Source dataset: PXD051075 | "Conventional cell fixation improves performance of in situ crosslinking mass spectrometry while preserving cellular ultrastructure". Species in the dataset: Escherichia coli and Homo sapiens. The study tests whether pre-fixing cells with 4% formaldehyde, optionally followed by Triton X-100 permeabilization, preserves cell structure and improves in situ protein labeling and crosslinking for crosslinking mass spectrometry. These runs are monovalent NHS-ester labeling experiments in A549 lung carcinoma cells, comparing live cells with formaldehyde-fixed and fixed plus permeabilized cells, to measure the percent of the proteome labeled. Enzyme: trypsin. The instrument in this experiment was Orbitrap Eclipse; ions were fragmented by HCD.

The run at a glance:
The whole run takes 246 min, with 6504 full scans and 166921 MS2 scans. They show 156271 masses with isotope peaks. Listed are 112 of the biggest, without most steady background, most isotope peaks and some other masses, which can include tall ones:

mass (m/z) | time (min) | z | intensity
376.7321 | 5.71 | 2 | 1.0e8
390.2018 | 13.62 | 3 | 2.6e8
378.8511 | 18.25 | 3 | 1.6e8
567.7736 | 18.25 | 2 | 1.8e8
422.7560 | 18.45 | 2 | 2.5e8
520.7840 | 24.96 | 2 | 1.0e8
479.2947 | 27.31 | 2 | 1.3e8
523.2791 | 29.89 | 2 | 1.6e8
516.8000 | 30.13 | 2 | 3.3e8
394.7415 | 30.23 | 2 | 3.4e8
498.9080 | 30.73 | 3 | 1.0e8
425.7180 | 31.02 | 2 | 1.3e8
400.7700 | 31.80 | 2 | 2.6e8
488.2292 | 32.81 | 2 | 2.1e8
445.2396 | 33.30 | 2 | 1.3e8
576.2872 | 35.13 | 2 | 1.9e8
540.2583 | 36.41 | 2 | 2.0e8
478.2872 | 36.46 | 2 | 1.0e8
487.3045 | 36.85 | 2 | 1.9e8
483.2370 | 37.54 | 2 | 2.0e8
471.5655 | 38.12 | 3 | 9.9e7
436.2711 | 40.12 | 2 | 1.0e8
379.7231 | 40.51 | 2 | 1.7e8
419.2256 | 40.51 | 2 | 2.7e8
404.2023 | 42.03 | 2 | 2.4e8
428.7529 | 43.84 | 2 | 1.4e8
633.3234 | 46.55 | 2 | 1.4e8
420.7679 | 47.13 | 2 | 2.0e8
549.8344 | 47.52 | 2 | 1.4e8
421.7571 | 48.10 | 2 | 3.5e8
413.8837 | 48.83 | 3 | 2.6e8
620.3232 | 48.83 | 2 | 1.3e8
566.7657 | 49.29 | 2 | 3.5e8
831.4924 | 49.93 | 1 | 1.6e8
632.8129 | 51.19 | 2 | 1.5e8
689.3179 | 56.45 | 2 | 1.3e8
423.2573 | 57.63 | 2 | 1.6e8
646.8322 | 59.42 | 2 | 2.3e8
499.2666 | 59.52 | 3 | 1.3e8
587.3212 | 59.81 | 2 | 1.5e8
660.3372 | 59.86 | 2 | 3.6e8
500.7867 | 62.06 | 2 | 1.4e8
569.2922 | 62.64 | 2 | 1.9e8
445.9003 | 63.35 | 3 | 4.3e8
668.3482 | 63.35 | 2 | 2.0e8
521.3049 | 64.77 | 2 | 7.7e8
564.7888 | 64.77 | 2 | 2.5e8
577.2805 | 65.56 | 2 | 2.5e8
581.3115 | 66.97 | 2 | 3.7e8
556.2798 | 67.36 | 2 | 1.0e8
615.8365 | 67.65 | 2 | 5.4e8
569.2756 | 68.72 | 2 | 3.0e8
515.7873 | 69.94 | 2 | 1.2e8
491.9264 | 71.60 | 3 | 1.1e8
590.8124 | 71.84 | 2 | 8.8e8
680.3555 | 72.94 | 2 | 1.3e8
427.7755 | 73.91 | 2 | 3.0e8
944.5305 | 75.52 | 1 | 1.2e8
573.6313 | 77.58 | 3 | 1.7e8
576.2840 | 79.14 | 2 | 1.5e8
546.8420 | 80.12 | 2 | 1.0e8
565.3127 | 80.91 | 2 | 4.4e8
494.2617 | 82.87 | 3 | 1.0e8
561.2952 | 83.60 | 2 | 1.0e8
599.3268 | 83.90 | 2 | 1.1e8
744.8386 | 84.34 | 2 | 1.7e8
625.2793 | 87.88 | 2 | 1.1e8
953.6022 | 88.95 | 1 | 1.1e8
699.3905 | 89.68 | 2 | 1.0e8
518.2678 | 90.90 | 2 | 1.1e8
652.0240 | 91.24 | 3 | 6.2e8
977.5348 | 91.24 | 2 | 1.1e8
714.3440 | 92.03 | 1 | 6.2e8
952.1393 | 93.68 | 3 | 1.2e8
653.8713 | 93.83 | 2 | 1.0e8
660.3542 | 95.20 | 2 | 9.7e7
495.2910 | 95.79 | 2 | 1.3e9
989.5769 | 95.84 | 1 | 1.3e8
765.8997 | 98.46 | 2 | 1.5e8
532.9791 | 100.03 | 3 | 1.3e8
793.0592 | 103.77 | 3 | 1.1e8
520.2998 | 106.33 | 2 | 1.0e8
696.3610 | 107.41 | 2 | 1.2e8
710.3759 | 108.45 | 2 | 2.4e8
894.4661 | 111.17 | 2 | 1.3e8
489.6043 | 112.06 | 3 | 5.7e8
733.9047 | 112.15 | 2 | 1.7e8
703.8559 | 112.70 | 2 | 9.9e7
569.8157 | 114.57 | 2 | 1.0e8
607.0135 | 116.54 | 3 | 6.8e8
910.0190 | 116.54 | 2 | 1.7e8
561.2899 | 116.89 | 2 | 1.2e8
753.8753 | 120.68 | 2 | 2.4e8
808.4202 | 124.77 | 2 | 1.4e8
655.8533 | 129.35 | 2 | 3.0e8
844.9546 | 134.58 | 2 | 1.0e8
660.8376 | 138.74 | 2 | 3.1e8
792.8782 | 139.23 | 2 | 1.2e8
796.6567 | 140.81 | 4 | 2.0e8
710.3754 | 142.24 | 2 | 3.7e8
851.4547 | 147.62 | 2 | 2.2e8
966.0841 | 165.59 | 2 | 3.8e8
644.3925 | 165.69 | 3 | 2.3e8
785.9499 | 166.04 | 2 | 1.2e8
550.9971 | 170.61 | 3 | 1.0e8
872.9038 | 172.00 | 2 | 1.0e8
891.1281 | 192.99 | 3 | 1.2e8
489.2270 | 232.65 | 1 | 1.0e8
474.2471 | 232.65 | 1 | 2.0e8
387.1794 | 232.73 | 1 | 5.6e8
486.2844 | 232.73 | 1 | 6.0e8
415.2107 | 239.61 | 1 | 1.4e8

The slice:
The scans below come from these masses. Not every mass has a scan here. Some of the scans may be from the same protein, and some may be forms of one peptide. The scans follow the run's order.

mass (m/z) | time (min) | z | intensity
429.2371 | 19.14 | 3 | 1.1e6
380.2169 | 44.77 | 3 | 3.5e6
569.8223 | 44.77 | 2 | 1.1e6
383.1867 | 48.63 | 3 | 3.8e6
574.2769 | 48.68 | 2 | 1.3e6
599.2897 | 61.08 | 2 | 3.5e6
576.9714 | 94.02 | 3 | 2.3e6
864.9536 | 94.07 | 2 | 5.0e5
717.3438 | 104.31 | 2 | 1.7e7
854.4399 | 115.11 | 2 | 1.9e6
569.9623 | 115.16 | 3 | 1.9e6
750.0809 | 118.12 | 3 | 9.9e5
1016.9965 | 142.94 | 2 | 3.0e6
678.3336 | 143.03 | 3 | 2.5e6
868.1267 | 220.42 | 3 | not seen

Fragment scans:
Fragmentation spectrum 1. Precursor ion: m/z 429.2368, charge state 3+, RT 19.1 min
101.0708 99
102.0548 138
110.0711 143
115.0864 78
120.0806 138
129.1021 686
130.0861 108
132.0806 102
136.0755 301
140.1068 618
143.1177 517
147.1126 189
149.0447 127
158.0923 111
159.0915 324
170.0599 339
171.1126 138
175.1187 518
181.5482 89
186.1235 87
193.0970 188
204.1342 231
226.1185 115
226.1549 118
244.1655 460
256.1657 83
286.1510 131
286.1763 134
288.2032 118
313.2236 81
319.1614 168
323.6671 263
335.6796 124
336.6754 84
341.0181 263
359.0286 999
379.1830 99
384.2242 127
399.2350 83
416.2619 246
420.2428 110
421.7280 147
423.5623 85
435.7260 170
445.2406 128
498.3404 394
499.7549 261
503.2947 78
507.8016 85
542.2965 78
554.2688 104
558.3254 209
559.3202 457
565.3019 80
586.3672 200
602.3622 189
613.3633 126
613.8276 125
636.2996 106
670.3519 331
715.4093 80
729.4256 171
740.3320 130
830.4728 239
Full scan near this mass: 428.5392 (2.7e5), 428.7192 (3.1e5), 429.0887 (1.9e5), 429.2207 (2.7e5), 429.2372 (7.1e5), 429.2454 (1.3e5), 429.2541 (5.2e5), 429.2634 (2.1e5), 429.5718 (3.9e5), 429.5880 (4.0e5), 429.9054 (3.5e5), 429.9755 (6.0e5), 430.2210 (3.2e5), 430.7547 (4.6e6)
Explained peaks:
| m/z | ion |
|---|---|
| 175.12 | y1 |
| 288.20 | y2 |
| 416.26 | y3 |
| 586.37 | y5 |
| 715.41 | y6 |
| 565.30 | y9^2 |
| 286.15 | b4^2 |
| 379.18 | b6^2 |
| 435.73 | b7^2 |
| 499.75 | b8^2 |
| 158.09 | y1-NH3 |
| 399.24 | y3-NH3 |
| 554.27 | b4-NH3 |
| 740.33 | b6-NH3 |
| 423.56 | prec-NH3^3 |
| 101.07 | immonium Q |
| 102.05 | immonium E |
Peptide matches:
1) RREEEGLQLR: favoured, 70%
2) RREEEGIQLR: outside chance, 25%
These differ only by I and L, which have the same mass.
Protein: Importin subunit alpha-5 (KPNA1, P52294) (or a close relative)

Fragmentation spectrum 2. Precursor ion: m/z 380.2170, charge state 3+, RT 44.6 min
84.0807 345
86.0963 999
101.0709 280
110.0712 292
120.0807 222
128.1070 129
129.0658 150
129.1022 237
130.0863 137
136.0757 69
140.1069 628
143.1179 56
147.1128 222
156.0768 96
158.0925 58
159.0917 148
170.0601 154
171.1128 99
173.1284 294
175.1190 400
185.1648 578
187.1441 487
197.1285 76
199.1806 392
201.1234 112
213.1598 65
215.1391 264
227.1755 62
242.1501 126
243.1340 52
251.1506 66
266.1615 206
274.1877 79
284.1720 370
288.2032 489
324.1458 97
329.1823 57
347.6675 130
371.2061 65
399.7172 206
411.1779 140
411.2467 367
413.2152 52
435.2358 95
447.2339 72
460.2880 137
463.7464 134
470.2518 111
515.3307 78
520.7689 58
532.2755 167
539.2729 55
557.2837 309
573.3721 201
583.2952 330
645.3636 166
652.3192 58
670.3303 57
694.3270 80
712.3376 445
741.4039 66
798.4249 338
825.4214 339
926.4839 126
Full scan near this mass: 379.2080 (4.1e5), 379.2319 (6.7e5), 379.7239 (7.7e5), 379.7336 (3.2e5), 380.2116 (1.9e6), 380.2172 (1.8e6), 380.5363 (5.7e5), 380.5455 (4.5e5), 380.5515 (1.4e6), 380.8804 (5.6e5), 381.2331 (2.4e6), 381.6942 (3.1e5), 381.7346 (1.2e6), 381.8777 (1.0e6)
Explained peaks:
| m/z | ion |
|---|---|
| 147.11 | y1 |
| 284.17 | y2 |
| 470.25 | y3 |
| 557.28 | y4 |
| 741.40 | y5 |
| 371.21 | y5^2 |
| 798.42 | y6 |
| 399.72 | y6^2 |
| 435.24 | y7^2 |
| 926.48 | y8 |
| 463.75 | y8^2 |
| 213.16 | b2 |
| 129.10 | y1-H2O |
| 130.09 | y1-NH3 |
| 266.16 | y2-H2O |
| 539.27 | y4-H2O |
| 185.16 | a2 |
| 242.15 | int(IGA) |
| 329.18 | int(GK(+56.03)S) |
| 411.18 | int(SWH) |
| 84.08 | immonium K-NH3 |
| 86.10 | immonium L/I |
| 110.07 | immonium H |
| 159.09 | immonium W |
Peptide matches:
1) VIGAGK(+56.03)SWHK: probable, 90%
Protein: Cysteine and glycine-rich protein 1 (CSRP1, P21291)

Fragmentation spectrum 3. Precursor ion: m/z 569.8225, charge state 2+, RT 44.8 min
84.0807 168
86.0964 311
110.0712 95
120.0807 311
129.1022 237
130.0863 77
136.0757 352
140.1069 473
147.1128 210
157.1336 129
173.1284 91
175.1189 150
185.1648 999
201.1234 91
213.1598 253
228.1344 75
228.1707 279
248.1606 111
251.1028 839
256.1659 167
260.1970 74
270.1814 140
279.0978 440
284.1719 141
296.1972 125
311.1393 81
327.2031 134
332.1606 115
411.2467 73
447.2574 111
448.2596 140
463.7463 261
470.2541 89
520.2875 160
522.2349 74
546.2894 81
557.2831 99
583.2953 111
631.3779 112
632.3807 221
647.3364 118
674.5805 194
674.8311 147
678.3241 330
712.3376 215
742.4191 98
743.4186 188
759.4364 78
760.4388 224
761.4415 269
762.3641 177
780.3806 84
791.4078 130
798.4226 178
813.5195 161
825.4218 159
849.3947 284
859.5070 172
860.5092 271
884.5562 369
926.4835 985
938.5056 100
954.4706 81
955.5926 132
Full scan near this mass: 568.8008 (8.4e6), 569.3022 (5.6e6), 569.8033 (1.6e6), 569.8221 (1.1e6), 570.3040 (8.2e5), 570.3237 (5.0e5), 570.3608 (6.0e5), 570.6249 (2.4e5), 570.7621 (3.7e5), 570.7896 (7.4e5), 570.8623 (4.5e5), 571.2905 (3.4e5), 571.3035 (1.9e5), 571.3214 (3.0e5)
Same neutral mass as scan 2, in a different charge state and at about the same time. The peaks in common include scan 2's b2, y1, y2, y3, y4, y6, y8 and y8^2.
Explained peaks:
| m/z | ion |
|---|---|
| 147.11 | y1 |
| 284.17 | y2 |
| 470.25 | y3 |
| 557.28 | y4 |
| 798.42 | y6 |
| 926.48 | y8 |
| 463.75 | y8^2 |
| 520.29 | y9^2 |
| 213.16 | b2 |
| 270.18 | b3 |
| 129.10 | y1-H2O |
| 130.09 | y1-NH3 |
| 185.16 | a2 |
| 84.08 | immonium K-NH3 |
| 86.10 | immonium L/I |
| 110.07 | immonium H |
Peptide matches:
1) VIGAGK(+56.03)SWHK: probable, 90%
Protein: Cysteine and glycine-rich protein 1 (CSRP1, P21291)

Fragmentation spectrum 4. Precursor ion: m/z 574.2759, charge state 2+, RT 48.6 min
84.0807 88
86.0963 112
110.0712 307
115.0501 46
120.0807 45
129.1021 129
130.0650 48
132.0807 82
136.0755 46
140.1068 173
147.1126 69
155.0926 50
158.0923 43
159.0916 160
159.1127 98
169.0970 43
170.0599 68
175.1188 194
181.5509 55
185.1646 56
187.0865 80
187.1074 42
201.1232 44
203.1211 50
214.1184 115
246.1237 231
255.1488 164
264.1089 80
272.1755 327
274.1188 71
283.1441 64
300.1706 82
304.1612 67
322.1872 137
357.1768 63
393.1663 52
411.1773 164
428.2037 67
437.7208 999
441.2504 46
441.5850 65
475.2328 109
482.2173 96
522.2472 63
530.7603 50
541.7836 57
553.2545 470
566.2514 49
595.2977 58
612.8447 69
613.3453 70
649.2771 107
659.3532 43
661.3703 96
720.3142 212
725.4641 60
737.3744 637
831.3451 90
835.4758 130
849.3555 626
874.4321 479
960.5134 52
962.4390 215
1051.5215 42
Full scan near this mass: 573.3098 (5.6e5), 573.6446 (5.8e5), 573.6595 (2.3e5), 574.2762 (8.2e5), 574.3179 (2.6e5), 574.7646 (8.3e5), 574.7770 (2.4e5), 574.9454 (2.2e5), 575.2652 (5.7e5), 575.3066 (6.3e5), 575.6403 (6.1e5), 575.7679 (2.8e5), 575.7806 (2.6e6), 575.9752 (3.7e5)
Explained peaks:
| m/z | ion |
|---|---|
| 175.12 | y1 |
| 322.19 | y2 |
| 482.22 | y3 |
| 553.25 | y4 |
| 737.37 | y5 |
| 874.43 | y6 |
| 437.72 | y6^2 |
| 530.76 | y7^2 |
| 274.12 | b2 |
| 411.18 | b3 |
| 595.30 | b4 |
| 158.09 | y1-NH3 |
| 522.25 | y7-NH3^2 |
| 393.17 | b3-H2O |
| 246.12 | a2 |
| 110.07 | immonium H |
| 120.08 | immonium F |
| 159.09 | immonium W |
Peptide matches:
1) SWHK(+56.03)AC(+57.02)FR: probable, 90%
Protein: Cysteine and glycine-rich protein 1 (CSRP1, P21291)

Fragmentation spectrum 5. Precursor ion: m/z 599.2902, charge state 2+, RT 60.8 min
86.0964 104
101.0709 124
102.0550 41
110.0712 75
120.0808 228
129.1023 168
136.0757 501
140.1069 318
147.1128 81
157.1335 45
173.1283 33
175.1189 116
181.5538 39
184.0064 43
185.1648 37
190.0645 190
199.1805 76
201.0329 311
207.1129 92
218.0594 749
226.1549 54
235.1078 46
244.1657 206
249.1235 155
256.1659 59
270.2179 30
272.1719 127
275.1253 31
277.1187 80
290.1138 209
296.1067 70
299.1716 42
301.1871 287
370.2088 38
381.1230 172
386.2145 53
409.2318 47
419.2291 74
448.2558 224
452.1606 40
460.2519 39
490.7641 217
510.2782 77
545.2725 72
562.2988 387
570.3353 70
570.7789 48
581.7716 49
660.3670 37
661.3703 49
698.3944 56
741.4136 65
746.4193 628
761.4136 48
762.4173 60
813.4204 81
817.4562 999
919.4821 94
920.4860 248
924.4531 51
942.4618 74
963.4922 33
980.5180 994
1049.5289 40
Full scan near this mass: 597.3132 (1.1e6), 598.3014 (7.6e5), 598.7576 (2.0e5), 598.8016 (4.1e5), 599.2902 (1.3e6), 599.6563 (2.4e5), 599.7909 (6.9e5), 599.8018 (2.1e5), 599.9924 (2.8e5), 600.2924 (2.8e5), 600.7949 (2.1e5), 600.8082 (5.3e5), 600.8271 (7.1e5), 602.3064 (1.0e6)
Explained peaks:
| m/z | ion |
|---|---|
| 147.11 | y1 |
| 244.17 | y2 |
| 301.19 | y3 |
| 448.26 | y4 |
| 562.30 | y5 |
| 746.42 | y6 |
| 817.46 | y7 |
| 409.23 | y7^2 |
| 980.52 | y8 |
| 490.76 | y8^2 |
| 570.78 | y9^2 |
| 218.06 | b2 |
| 381.12 | b3 |
| 452.16 | b4 |
| 129.10 | y1-H2O |
| 226.15 | y2-H2O |
| 545.27 | y5-NH3 |
| 963.49 | y8-NH3 |
| 190.06 | a2 |
| 207.11 | int(YA-CO) |
| 235.11 | int(YA) |
| 256.17 | int(AK(+56.03)) |
| 299.17 | int(K(+56.03)N) |
| 370.21 | int(AK(+56.03)N) |
| 419.23 | int(YAK(+56.03)) |
| 120.08 | immonium F |
| 136.08 | immonium Y |
Peptide matches:
1) GC(+57.02)YAK(+56.03)NFGPK: probable, 90%
Protein: Cysteine and glycine-rich protein 1 (CSRP1, P21291) (or a close relative)

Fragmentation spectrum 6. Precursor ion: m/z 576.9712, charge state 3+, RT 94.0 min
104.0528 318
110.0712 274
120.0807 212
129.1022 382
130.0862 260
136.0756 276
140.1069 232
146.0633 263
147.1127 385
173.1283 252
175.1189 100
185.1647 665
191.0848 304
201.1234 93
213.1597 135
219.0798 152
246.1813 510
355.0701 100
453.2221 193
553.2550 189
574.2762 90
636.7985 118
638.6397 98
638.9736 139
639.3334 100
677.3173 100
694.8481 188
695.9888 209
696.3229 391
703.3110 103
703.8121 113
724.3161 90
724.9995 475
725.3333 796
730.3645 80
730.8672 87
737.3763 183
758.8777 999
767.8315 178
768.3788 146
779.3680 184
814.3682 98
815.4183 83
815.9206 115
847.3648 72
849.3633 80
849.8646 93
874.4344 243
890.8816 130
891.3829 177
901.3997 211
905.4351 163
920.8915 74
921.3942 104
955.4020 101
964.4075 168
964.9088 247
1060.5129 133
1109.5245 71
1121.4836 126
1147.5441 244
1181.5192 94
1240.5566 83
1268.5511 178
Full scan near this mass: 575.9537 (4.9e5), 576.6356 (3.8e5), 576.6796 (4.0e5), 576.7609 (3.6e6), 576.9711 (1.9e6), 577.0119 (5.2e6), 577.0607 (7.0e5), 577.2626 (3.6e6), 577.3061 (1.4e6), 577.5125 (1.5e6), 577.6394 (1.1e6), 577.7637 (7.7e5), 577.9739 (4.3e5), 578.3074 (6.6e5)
Compared with scan 4, this peptide measures about 581.35 Da heavier. The peaks in common include scan 4's y1, y4, y5 and y6.
Explained peaks:
| m/z | ion |
|---|---|
| 175.12 | y1 |
| 553.26 | y4 |
| 737.38 | y5 |
| 874.43 | y6 |
| 1060.51 | y7 |
| 1147.54 | y8 |
| 574.28 | y8^2 |
| 694.85 | y10^2 |
| 730.36 | y11^2 |
| 758.88 | y12^2 |
| 815.42 | y13^2 |
| 213.16 | b2 |
| 185.16 | a2 |
| 110.07 | immonium H |
| 120.08 | immonium F |
| 730.87 | y11^2 M+1 |
| 815.92 | y13^2 M+1 |
Peptide matches:
1) VIGAGK(+56.03)SWHK(+56.03)AC(+57.02)FR: probable, 85%
2) other: outside chance, 15%
Protein: Cysteine and glycine-rich protein 1 (CSRP1, P21291)

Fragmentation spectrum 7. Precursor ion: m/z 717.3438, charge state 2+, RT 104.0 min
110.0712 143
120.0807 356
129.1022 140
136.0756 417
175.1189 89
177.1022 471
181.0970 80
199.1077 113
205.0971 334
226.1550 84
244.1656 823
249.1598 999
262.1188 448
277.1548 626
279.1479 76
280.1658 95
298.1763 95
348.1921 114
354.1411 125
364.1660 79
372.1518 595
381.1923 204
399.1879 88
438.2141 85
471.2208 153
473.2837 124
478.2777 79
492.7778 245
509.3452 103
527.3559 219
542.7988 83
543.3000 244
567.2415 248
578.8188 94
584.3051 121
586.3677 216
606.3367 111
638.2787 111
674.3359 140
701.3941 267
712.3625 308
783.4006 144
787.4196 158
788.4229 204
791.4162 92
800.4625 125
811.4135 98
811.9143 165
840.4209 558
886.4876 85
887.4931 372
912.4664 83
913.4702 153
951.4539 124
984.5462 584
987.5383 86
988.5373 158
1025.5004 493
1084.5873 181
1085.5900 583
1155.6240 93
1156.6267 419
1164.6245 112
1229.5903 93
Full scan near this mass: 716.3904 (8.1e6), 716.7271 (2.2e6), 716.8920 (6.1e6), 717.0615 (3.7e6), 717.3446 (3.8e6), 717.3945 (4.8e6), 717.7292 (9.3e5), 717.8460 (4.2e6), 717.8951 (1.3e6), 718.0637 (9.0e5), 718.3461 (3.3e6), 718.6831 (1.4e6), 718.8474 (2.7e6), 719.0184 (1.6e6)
Explained peaks:
| m/z | ion |
|---|---|
| 372.15 | y3 |
| 471.22 | y4 |
| 584.31 | y5 |
| 712.36 | y7 |
| 783.40 | y8 |
| 840.42 | y9 |
| 1025.50 | y11 |
| 1229.59 | y13 |
| 205.10 | b2 |
| 262.12 | b3 |
| 354.14 | y3-H2O |
| 951.45 | y10-NH3 |
| 177.10 | a2 |
| 110.07 | immonium H |
| 120.08 | immonium F |
Peptide matches:
1) GFGFGQGAGALVHSE: secure, 99%
Protein: Cysteine and glycine-rich protein 1 (CSRP1, P21291)
Probably co-isolated: KILATPPQEDAPSVDIANIR/3 at m/z 716.73, with y1 175.12, y4 473.28, b5 527.36, y5 586.37, y6 701.39, y7 800.46, y8 887.49, y9 984.55, b11 1164.62

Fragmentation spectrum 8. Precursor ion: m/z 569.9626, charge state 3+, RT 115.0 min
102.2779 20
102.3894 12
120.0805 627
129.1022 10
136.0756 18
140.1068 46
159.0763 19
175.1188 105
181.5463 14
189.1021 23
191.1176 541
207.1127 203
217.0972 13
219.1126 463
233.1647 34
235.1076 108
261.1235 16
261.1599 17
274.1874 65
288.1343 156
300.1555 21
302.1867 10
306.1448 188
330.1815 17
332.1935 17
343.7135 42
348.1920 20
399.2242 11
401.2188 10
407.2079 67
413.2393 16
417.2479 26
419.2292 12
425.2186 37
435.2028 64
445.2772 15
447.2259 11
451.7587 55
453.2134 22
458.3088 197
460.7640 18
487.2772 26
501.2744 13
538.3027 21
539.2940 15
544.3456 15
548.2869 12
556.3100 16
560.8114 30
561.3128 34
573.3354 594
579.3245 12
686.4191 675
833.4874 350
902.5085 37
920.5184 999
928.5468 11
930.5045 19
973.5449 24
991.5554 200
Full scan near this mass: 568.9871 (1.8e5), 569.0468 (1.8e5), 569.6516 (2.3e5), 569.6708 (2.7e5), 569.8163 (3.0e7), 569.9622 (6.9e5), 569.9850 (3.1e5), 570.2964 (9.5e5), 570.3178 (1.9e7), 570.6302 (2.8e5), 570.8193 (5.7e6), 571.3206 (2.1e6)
Explained peaks:
| m/z | ion |
|---|---|
| 332.19 | y4 |
| 445.28 | y5 |
| 544.35 | y6 |
| 928.55 | y9 |
| 129.10 | y1-H2O |
| 136.08 | immonium Y |
Peptide matches:
1) C(+57.02)SQAVYAAEK(+56.03)VIGAGK: outside chance, 20%
2) C(+57.02)SQAVYAAEKVIGAGK(+56.03): outside chance, 10%
3) other: favoured, 70%
Positional isomers that this scan does not fully resolve.
Protein: Cysteine and glycine-rich protein 1 (CSRP1, P21291), if the peptide is right

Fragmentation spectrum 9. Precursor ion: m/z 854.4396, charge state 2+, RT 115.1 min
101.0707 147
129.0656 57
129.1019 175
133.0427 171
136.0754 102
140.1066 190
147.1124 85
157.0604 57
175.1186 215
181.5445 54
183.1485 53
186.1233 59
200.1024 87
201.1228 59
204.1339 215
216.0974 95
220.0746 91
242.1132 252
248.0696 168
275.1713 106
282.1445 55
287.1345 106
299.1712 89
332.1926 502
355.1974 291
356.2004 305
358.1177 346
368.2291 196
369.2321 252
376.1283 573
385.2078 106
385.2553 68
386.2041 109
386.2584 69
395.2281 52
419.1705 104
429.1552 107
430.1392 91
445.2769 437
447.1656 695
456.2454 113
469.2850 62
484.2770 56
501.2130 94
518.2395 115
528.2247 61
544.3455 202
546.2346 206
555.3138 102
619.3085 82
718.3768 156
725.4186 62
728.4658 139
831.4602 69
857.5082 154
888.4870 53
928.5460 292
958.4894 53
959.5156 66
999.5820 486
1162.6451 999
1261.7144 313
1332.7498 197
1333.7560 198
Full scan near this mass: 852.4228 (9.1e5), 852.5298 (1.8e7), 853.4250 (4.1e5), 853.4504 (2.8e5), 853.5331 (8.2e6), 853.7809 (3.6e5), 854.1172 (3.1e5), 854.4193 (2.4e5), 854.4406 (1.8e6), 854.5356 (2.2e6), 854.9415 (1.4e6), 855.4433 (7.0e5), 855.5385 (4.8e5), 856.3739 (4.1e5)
Explained peaks:
| m/z | ion |
|---|---|
| 147.11 | y1 |
| 204.13 | y2 |
| 275.17 | y3 |
| 332.19 | y4 |
| 445.28 | y5 |
| 544.35 | y6 |
| 728.47 | y7 |
| 857.51 | y8 |
| 928.55 | y9 |
| 999.58 | y10 |
| 1162.65 | y11 |
| 1261.71 | y12 |
| 1332.75 | y13 |
| 248.07 | b2 |
| 376.13 | b3 |
| 447.17 | b4 |
| 546.23 | b5 |
| 129.10 | y1-H2O |
| 186.12 | y2-H2O |
| 358.12 | b3-H2O |
| 429.16 | b4-H2O |
| 430.14 | b4-NH3 |
| 528.22 | b5-H2O |
| 133.04 | a1 |
| 220.07 | a2 |
| 419.17 | a4 |
| 518.24 | a5 |
| 129.07 | int(GA) |
| 200.10 | int(QA) |
| 216.10 | int(SQ) |
| 287.13 | int(SQA) |
| 299.17 | int(QAV) |
| 385.21 | int(AEK(+56.03)) |
| 386.20 | int(SQAV) |
| 456.25 | int(AAEK(+56.03)) |
| 484.28 | int(AEK(+56.03)V) |
| 101.07 | immonium Q |
| 136.08 | immonium Y |
| 1333.76 | y13 M+1 |
Peptide matches:
1) C(+57.02)SQAVYAAEK(+56.03)VIGAGK: probable, 90%
Protein: Cysteine and glycine-rich protein 1 (CSRP1, P21291)

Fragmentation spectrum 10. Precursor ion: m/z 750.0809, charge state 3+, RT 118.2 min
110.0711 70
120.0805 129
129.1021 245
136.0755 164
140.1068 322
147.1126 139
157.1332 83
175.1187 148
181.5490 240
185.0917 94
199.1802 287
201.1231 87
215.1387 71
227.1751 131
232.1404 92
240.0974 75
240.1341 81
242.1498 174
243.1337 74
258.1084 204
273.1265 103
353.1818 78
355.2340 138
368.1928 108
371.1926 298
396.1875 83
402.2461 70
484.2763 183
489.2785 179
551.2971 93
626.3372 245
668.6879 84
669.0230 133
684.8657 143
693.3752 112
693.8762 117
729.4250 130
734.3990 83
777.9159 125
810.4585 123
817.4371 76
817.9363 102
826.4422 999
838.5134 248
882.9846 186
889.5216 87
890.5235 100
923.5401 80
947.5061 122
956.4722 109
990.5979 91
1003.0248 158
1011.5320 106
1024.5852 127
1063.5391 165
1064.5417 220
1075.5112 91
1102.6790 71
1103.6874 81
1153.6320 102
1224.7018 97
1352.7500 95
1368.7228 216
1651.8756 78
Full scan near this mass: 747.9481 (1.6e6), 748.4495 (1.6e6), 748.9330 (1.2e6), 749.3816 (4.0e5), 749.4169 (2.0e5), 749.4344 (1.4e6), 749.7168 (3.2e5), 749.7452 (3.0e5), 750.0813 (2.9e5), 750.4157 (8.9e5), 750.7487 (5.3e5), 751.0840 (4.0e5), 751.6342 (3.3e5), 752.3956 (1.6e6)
Explained peaks:
| m/z | ion |
|---|---|
| 175.12 | y1 |
| 232.14 | y2 |
| 402.25 | y4 |
| 489.28 | y5 |
| 626.34 | y6 |
| 810.46 | y7 |
| 923.54 | y8 |
| 1024.59 | y9 |
| 1153.63 | y10 |
| 1368.72 | y12 |
| 684.87 | y12^2 |
| 734.40 | y13^2 |
| 777.92 | y14^2 |
| 1651.88 | y15 |
| 826.44 | y15^2 |
| 882.98 | y16^2 |
| 947.51 | y17^2 |
| 1011.53 | y18^2 |
| 227.18 | b2 |
| 355.23 | b3 |
| 484.28 | b4 |
| 817.44 | y15-H2O^2 |
| 817.94 | y15-NH3^2 |
| 1003.02 | y18-NH3^2 |
| 199.18 | a2 |
| 185.09 | int(PS) |
| 215.14 | int(TL) |
| 240.10 | int(QE-H2O) |
| 242.15 | int(LQ) |
| 243.13 | int(EL) |
| 258.11 | int(QE) |
| 353.18 | int(LQE-H2O) |
| 371.19 | int(LQE) |
| 110.07 | immonium H |
Peptide matches:
1) ILQELPSVSQETLK(+56.03)HSGIGR: probable, 90%
Protein: Protein IWS1 homolog (IWS1, Q96ST2)

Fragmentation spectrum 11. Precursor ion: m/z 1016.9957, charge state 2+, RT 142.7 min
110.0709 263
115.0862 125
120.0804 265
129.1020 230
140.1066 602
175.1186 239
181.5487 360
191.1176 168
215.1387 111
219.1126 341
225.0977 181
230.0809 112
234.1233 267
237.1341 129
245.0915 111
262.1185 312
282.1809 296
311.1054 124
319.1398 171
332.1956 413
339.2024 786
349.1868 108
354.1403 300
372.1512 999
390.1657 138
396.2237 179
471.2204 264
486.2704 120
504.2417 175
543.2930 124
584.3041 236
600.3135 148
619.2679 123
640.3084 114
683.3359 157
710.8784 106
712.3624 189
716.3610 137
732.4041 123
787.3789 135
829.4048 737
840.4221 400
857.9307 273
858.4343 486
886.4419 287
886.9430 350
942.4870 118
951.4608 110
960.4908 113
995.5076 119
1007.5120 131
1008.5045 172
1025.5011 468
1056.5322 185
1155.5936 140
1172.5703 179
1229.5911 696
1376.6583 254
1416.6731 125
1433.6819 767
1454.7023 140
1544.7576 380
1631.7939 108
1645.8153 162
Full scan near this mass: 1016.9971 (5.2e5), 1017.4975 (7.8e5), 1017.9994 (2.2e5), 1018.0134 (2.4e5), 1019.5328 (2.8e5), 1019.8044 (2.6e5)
Compared with scan 7, the neutral mass is about 599.30 Da heavier. Recurring here: scan 7's y3, y4, y5, y7, y9, y11 and y13.
Explained peaks:
| m/z | ion |
|---|---|
| 372.15 | y3 |
| 471.22 | y4 |
| 584.30 | y5 |
| 712.36 | y7 |
| 840.42 | y9 |
| 1025.50 | y11 |
| 1172.57 | y12 |
| 1229.59 | y13 |
| 1376.66 | y14 |
| 1433.68 | y15 |
| 857.93 | y17^2 |
| 886.44 | y18^2 |
| 262.12 | b2 |
| 319.14 | b3 |
| 600.31 | b5 |
| 354.14 | y3-H2O |
| 951.46 | y10-NH3 |
| 245.09 | b2-NH3 |
| 640.31 | b6-NH3 |
| 787.38 | b7-NH3 |
| 1544.76 | b16-H2O |
| 234.12 | a2 |
| 225.10 | int(HS) |
| 237.13 | int(VH) |
| 282.18 | int(PK(+56.03)) |
| 339.20 | int(GPK(+56.03)) |
| 396.22 | int(GPK(+56.03)G) |
| 486.27 | int(FGPK(+56.03)) |
| 543.29 | int(PK(+56.03)GFG) |
| 110.07 | immonium H |
| 120.08 | immonium F |
| 858.43 | y17^2 M+1 |
| 886.94 | y18^2 M+1 |
Peptide matches:
1) NFGPK(+56.03)GFGFGQGAGALVHSE: probable, 90%
Protein: Cysteine and glycine-rich protein 1 (CSRP1, P21291)

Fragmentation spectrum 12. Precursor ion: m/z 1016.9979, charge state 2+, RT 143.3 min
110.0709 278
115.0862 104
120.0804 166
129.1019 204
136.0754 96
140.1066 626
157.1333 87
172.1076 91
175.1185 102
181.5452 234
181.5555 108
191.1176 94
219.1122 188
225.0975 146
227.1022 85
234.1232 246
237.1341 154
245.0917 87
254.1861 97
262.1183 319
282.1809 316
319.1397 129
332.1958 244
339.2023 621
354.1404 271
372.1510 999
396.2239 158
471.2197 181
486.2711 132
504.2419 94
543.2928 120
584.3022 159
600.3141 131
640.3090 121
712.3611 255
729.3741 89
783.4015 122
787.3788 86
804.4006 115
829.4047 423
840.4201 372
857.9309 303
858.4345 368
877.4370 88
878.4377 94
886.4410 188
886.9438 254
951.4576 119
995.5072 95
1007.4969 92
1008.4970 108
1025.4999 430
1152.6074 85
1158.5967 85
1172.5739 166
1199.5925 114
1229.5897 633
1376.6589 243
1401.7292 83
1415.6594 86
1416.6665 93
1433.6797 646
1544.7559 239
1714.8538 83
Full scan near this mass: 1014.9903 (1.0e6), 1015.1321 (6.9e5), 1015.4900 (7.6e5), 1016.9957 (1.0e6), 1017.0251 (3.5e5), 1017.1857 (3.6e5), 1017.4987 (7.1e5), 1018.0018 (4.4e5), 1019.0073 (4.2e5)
Same precursor as scan 11. Shared peaks include scan 11's y9, y11, y12, y13, y14, y15, y17^2 and y18^2.
Explained peaks:
| m/z | ion |
|---|---|
| 372.15 | y3 |
| 471.22 | y4 |
| 584.30 | y5 |
| 712.36 | y7 |
| 783.40 | y8 |
| 840.42 | y9 |
| 1025.50 | y11 |
| 1172.57 | y12 |
| 1229.59 | y13 |
| 1376.66 | y14 |
| 1433.68 | y15 |
| 1714.85 | y17 |
| 857.93 | y17^2 |
| 886.44 | y18^2 |
| 262.12 | b2 |
| 319.14 | b3 |
| 600.31 | b5 |
| 804.40 | b7 |
| 1008.50 | b9 |
| 354.14 | y3-H2O |
| 951.46 | y10-NH3 |
| 1007.50 | y11-H2O |
| 1415.66 | y15-H2O |
| 877.44 | y18-H2O^2 |
| 245.09 | b2-NH3 |
| 640.31 | b6-NH3 |
| 787.38 | b7-NH3 |
| 1544.76 | b16-H2O |
| 234.12 | a2 |
| 225.10 | int(HS) |
| 237.13 | int(VH) |
| 254.19 | int(PK(+56.03)-CO) |
| 282.18 | int(PK(+56.03)) |
| 339.20 | int(GPK(+56.03)) |
| 396.22 | int(GPK(+56.03)G) |
| 486.27 | int(FGPK(+56.03)) |
| 543.29 | int(PK(+56.03)GFG) |
| 110.07 | immonium H |
| 120.08 | immonium F |
| 858.43 | y17^2 M+1 |
| 886.94 | y18^2 M+1 |
| 1416.67 | y15-H2O M+1 |
Peptide matches:
1) NFGPK(+56.03)GFGFGQGAGALVHSE: probable, 90%
Protein: Cysteine and glycine-rich protein 1 (CSRP1, P21291)

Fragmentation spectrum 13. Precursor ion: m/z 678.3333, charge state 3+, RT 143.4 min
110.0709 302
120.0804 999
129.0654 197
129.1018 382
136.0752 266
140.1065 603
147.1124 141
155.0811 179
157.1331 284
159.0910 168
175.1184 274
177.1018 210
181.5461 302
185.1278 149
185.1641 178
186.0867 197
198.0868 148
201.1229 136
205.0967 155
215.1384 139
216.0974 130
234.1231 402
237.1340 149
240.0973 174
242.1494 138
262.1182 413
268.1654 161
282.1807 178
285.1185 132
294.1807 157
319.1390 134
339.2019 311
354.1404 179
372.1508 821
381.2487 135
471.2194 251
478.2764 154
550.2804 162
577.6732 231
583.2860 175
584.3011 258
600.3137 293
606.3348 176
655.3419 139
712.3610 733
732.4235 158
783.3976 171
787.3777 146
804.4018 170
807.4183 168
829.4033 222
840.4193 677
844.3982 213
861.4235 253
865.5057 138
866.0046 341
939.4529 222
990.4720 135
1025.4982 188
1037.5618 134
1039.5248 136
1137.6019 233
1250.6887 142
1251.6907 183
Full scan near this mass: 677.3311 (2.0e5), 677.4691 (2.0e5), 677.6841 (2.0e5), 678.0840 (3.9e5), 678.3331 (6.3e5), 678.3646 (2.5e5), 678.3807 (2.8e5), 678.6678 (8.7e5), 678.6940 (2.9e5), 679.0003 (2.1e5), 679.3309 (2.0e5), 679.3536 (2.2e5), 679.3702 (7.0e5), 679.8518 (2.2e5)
Same neutral mass as scan 11, in a different charge state. The peaks in common include scan 11's b3, b5, y3, y4, y5, y7, y9 and y11.
Explained peaks:
| m/z | ion |
|---|---|
| 372.15 | y3 |
| 471.22 | y4 |
| 584.30 | y5 |
| 655.34 | y6 |
| 712.36 | y7 |
| 783.40 | y8 |
| 840.42 | y9 |
| 1025.50 | y11 |
| 262.12 | b2 |
| 319.14 | b3 |
| 600.31 | b5 |
| 804.40 | b7 |
| 861.42 | b8 |
| 354.14 | y3-H2O |
| 583.29 | b5-NH3 |
| 787.38 | b7-NH3 |
| 844.40 | b8-NH3 |
| 990.47 | b9-H2O |
| 234.12 | a2 |
| 129.07 | int(GA) |
| 155.08 | int(GP) |
| 157.13 | int(AL-CO) |
| 177.10 | int(FG-CO) |
| 185.13 | int(AL) |
| 186.09 | int(GQ) |
| 205.10 | int(FG) |
| 237.13 | int(VH) |
| 242.15 | int(K(+56.03)G) |
| 282.18 | int(PK(+56.03)) |
| 339.20 | int(GPK(+56.03)) |
| 110.07 | immonium H |
| 120.08 | immonium F |
Peptide matches:
1) NFGPK(+56.03)GFGFGQGAGALVHSE: probable, 90%
Protein: Cysteine and glycine-rich protein 1 (CSRP1, P21291)

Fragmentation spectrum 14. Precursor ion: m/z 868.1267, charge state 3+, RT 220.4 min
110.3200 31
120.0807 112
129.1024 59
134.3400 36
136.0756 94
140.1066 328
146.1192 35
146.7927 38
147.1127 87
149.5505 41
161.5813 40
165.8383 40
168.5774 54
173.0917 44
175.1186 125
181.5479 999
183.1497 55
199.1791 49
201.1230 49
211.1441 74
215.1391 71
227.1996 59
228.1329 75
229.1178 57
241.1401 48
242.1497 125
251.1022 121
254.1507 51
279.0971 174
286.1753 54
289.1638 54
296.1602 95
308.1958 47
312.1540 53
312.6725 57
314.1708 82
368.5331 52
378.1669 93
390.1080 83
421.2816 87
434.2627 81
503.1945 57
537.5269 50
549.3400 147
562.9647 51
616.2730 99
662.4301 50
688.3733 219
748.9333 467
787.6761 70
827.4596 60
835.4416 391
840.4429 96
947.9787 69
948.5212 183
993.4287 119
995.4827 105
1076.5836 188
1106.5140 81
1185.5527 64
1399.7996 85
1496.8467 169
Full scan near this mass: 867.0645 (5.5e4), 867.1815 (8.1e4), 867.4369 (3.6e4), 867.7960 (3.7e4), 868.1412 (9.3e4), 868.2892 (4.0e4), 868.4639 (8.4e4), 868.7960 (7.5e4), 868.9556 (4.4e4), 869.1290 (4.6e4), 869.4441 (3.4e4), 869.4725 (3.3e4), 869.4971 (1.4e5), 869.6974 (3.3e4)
Explained peaks:
| m/z | ion |
|---|---|
| 175.12 | y1 |
| 289.16 | y2 |
| 688.37 | y5 |
| 835.44 | y6 |
| 948.52 | y7 |
| 1076.58 | y8 |
| 1399.80 | y11 |
| 1496.85 | y12 |
| 748.93 | y12^2 |
| 279.10 | b2 |
| 378.17 | b3 |
| 993.43 | b8 |
| 1106.51 | b9 |
| 1185.55 | b10-H2O |
| 251.10 | a2 |
| 183.15 | int(LP-CO) |
| 201.12 | int(LD-CO) |
| 211.14 | int(LP) |
| 228.13 | int(NI) |
| 229.12 | int(LD) |
| 242.15 | int(LQ) |
| 308.20 | int(LPP) |
| 390.11 | int(DC(+57.02)N) |
| 421.28 | int(ILPP) |
| 503.19 | int(LDC(+57.02)N) |
| 549.34 | int(PPLLQ) |
| 120.08 | immonium F |
| 136.08 | immonium Y |
Peptide matches:
1) DYVLDC(+57.02)NILPPLLQLFSK(+56.03)QNR: probable, 85%
2) other: outside chance, 15%
Protein: Importin subunit alpha-5 (KPNA1, P52294)

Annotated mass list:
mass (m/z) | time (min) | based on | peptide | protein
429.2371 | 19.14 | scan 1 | RREEEGLQLR (I or L uncertain) | KPNA1 (or a close relative)
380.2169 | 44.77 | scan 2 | VIGAGK(+56.03)SWHK | CSRP1
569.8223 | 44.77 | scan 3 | VIGAGK(+56.03)SWHK | CSRP1
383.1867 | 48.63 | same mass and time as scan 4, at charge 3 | SWHK(+56.03)AC(+57.02)FR | CSRP1
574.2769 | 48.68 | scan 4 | SWHK(+56.03)AC(+57.02)FR | CSRP1
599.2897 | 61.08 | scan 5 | GC(+57.02)YAK(+56.03)NFGPK | CSRP1 (or a close relative)
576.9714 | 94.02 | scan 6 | VIGAGK(+56.03)SWHK(+56.03)AC(+57.02)FR | CSRP1
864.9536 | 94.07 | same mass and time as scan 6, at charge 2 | VIGAGK(+56.03)SWHK(+56.03)AC(+57.02)FR | CSRP1
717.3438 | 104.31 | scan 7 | GFGFGQGAGALVHSE | CSRP1
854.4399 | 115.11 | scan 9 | C(+57.02)SQAVYAAEK(+56.03)VIGAGK | CSRP1
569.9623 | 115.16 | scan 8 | C(+57.02)SQAVYAAEK(+56.03)VIGAGK (only a guess) | CSRP1, if the peptide is right
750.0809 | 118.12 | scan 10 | ILQELPSVSQETLK(+56.03)HSGIGR | IWS1
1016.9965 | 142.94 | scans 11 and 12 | NFGPK(+56.03)GFGFGQGAGALVHSE | CSRP1
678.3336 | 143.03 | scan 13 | NFGPK(+56.03)GFGFGQGAGALVHSE | CSRP1
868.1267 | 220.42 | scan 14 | DYVLDC(+57.02)NILPPLLQLFSK(+56.03)QNR | KPNA1

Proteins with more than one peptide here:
- Scans 1 and 14: 2 peptides of Importin subunit alpha-5 (KPNA1, P52294). These scans cover residues 27-36 and 205-225 of its 538 residues. 1 of the peptides could also come from a close relative.
- Scans 2, 3, 4, 5, 6, 7, 9, 11, 12 and 13: 7 peptides of Cysteine and glycine-rich protein 1 (CSRP1, P21291). These scans cover residues 122-145 and 169-193 of its 193 residues. 1 of the peptides could also come from a close relative. Scan 8 may belong here too.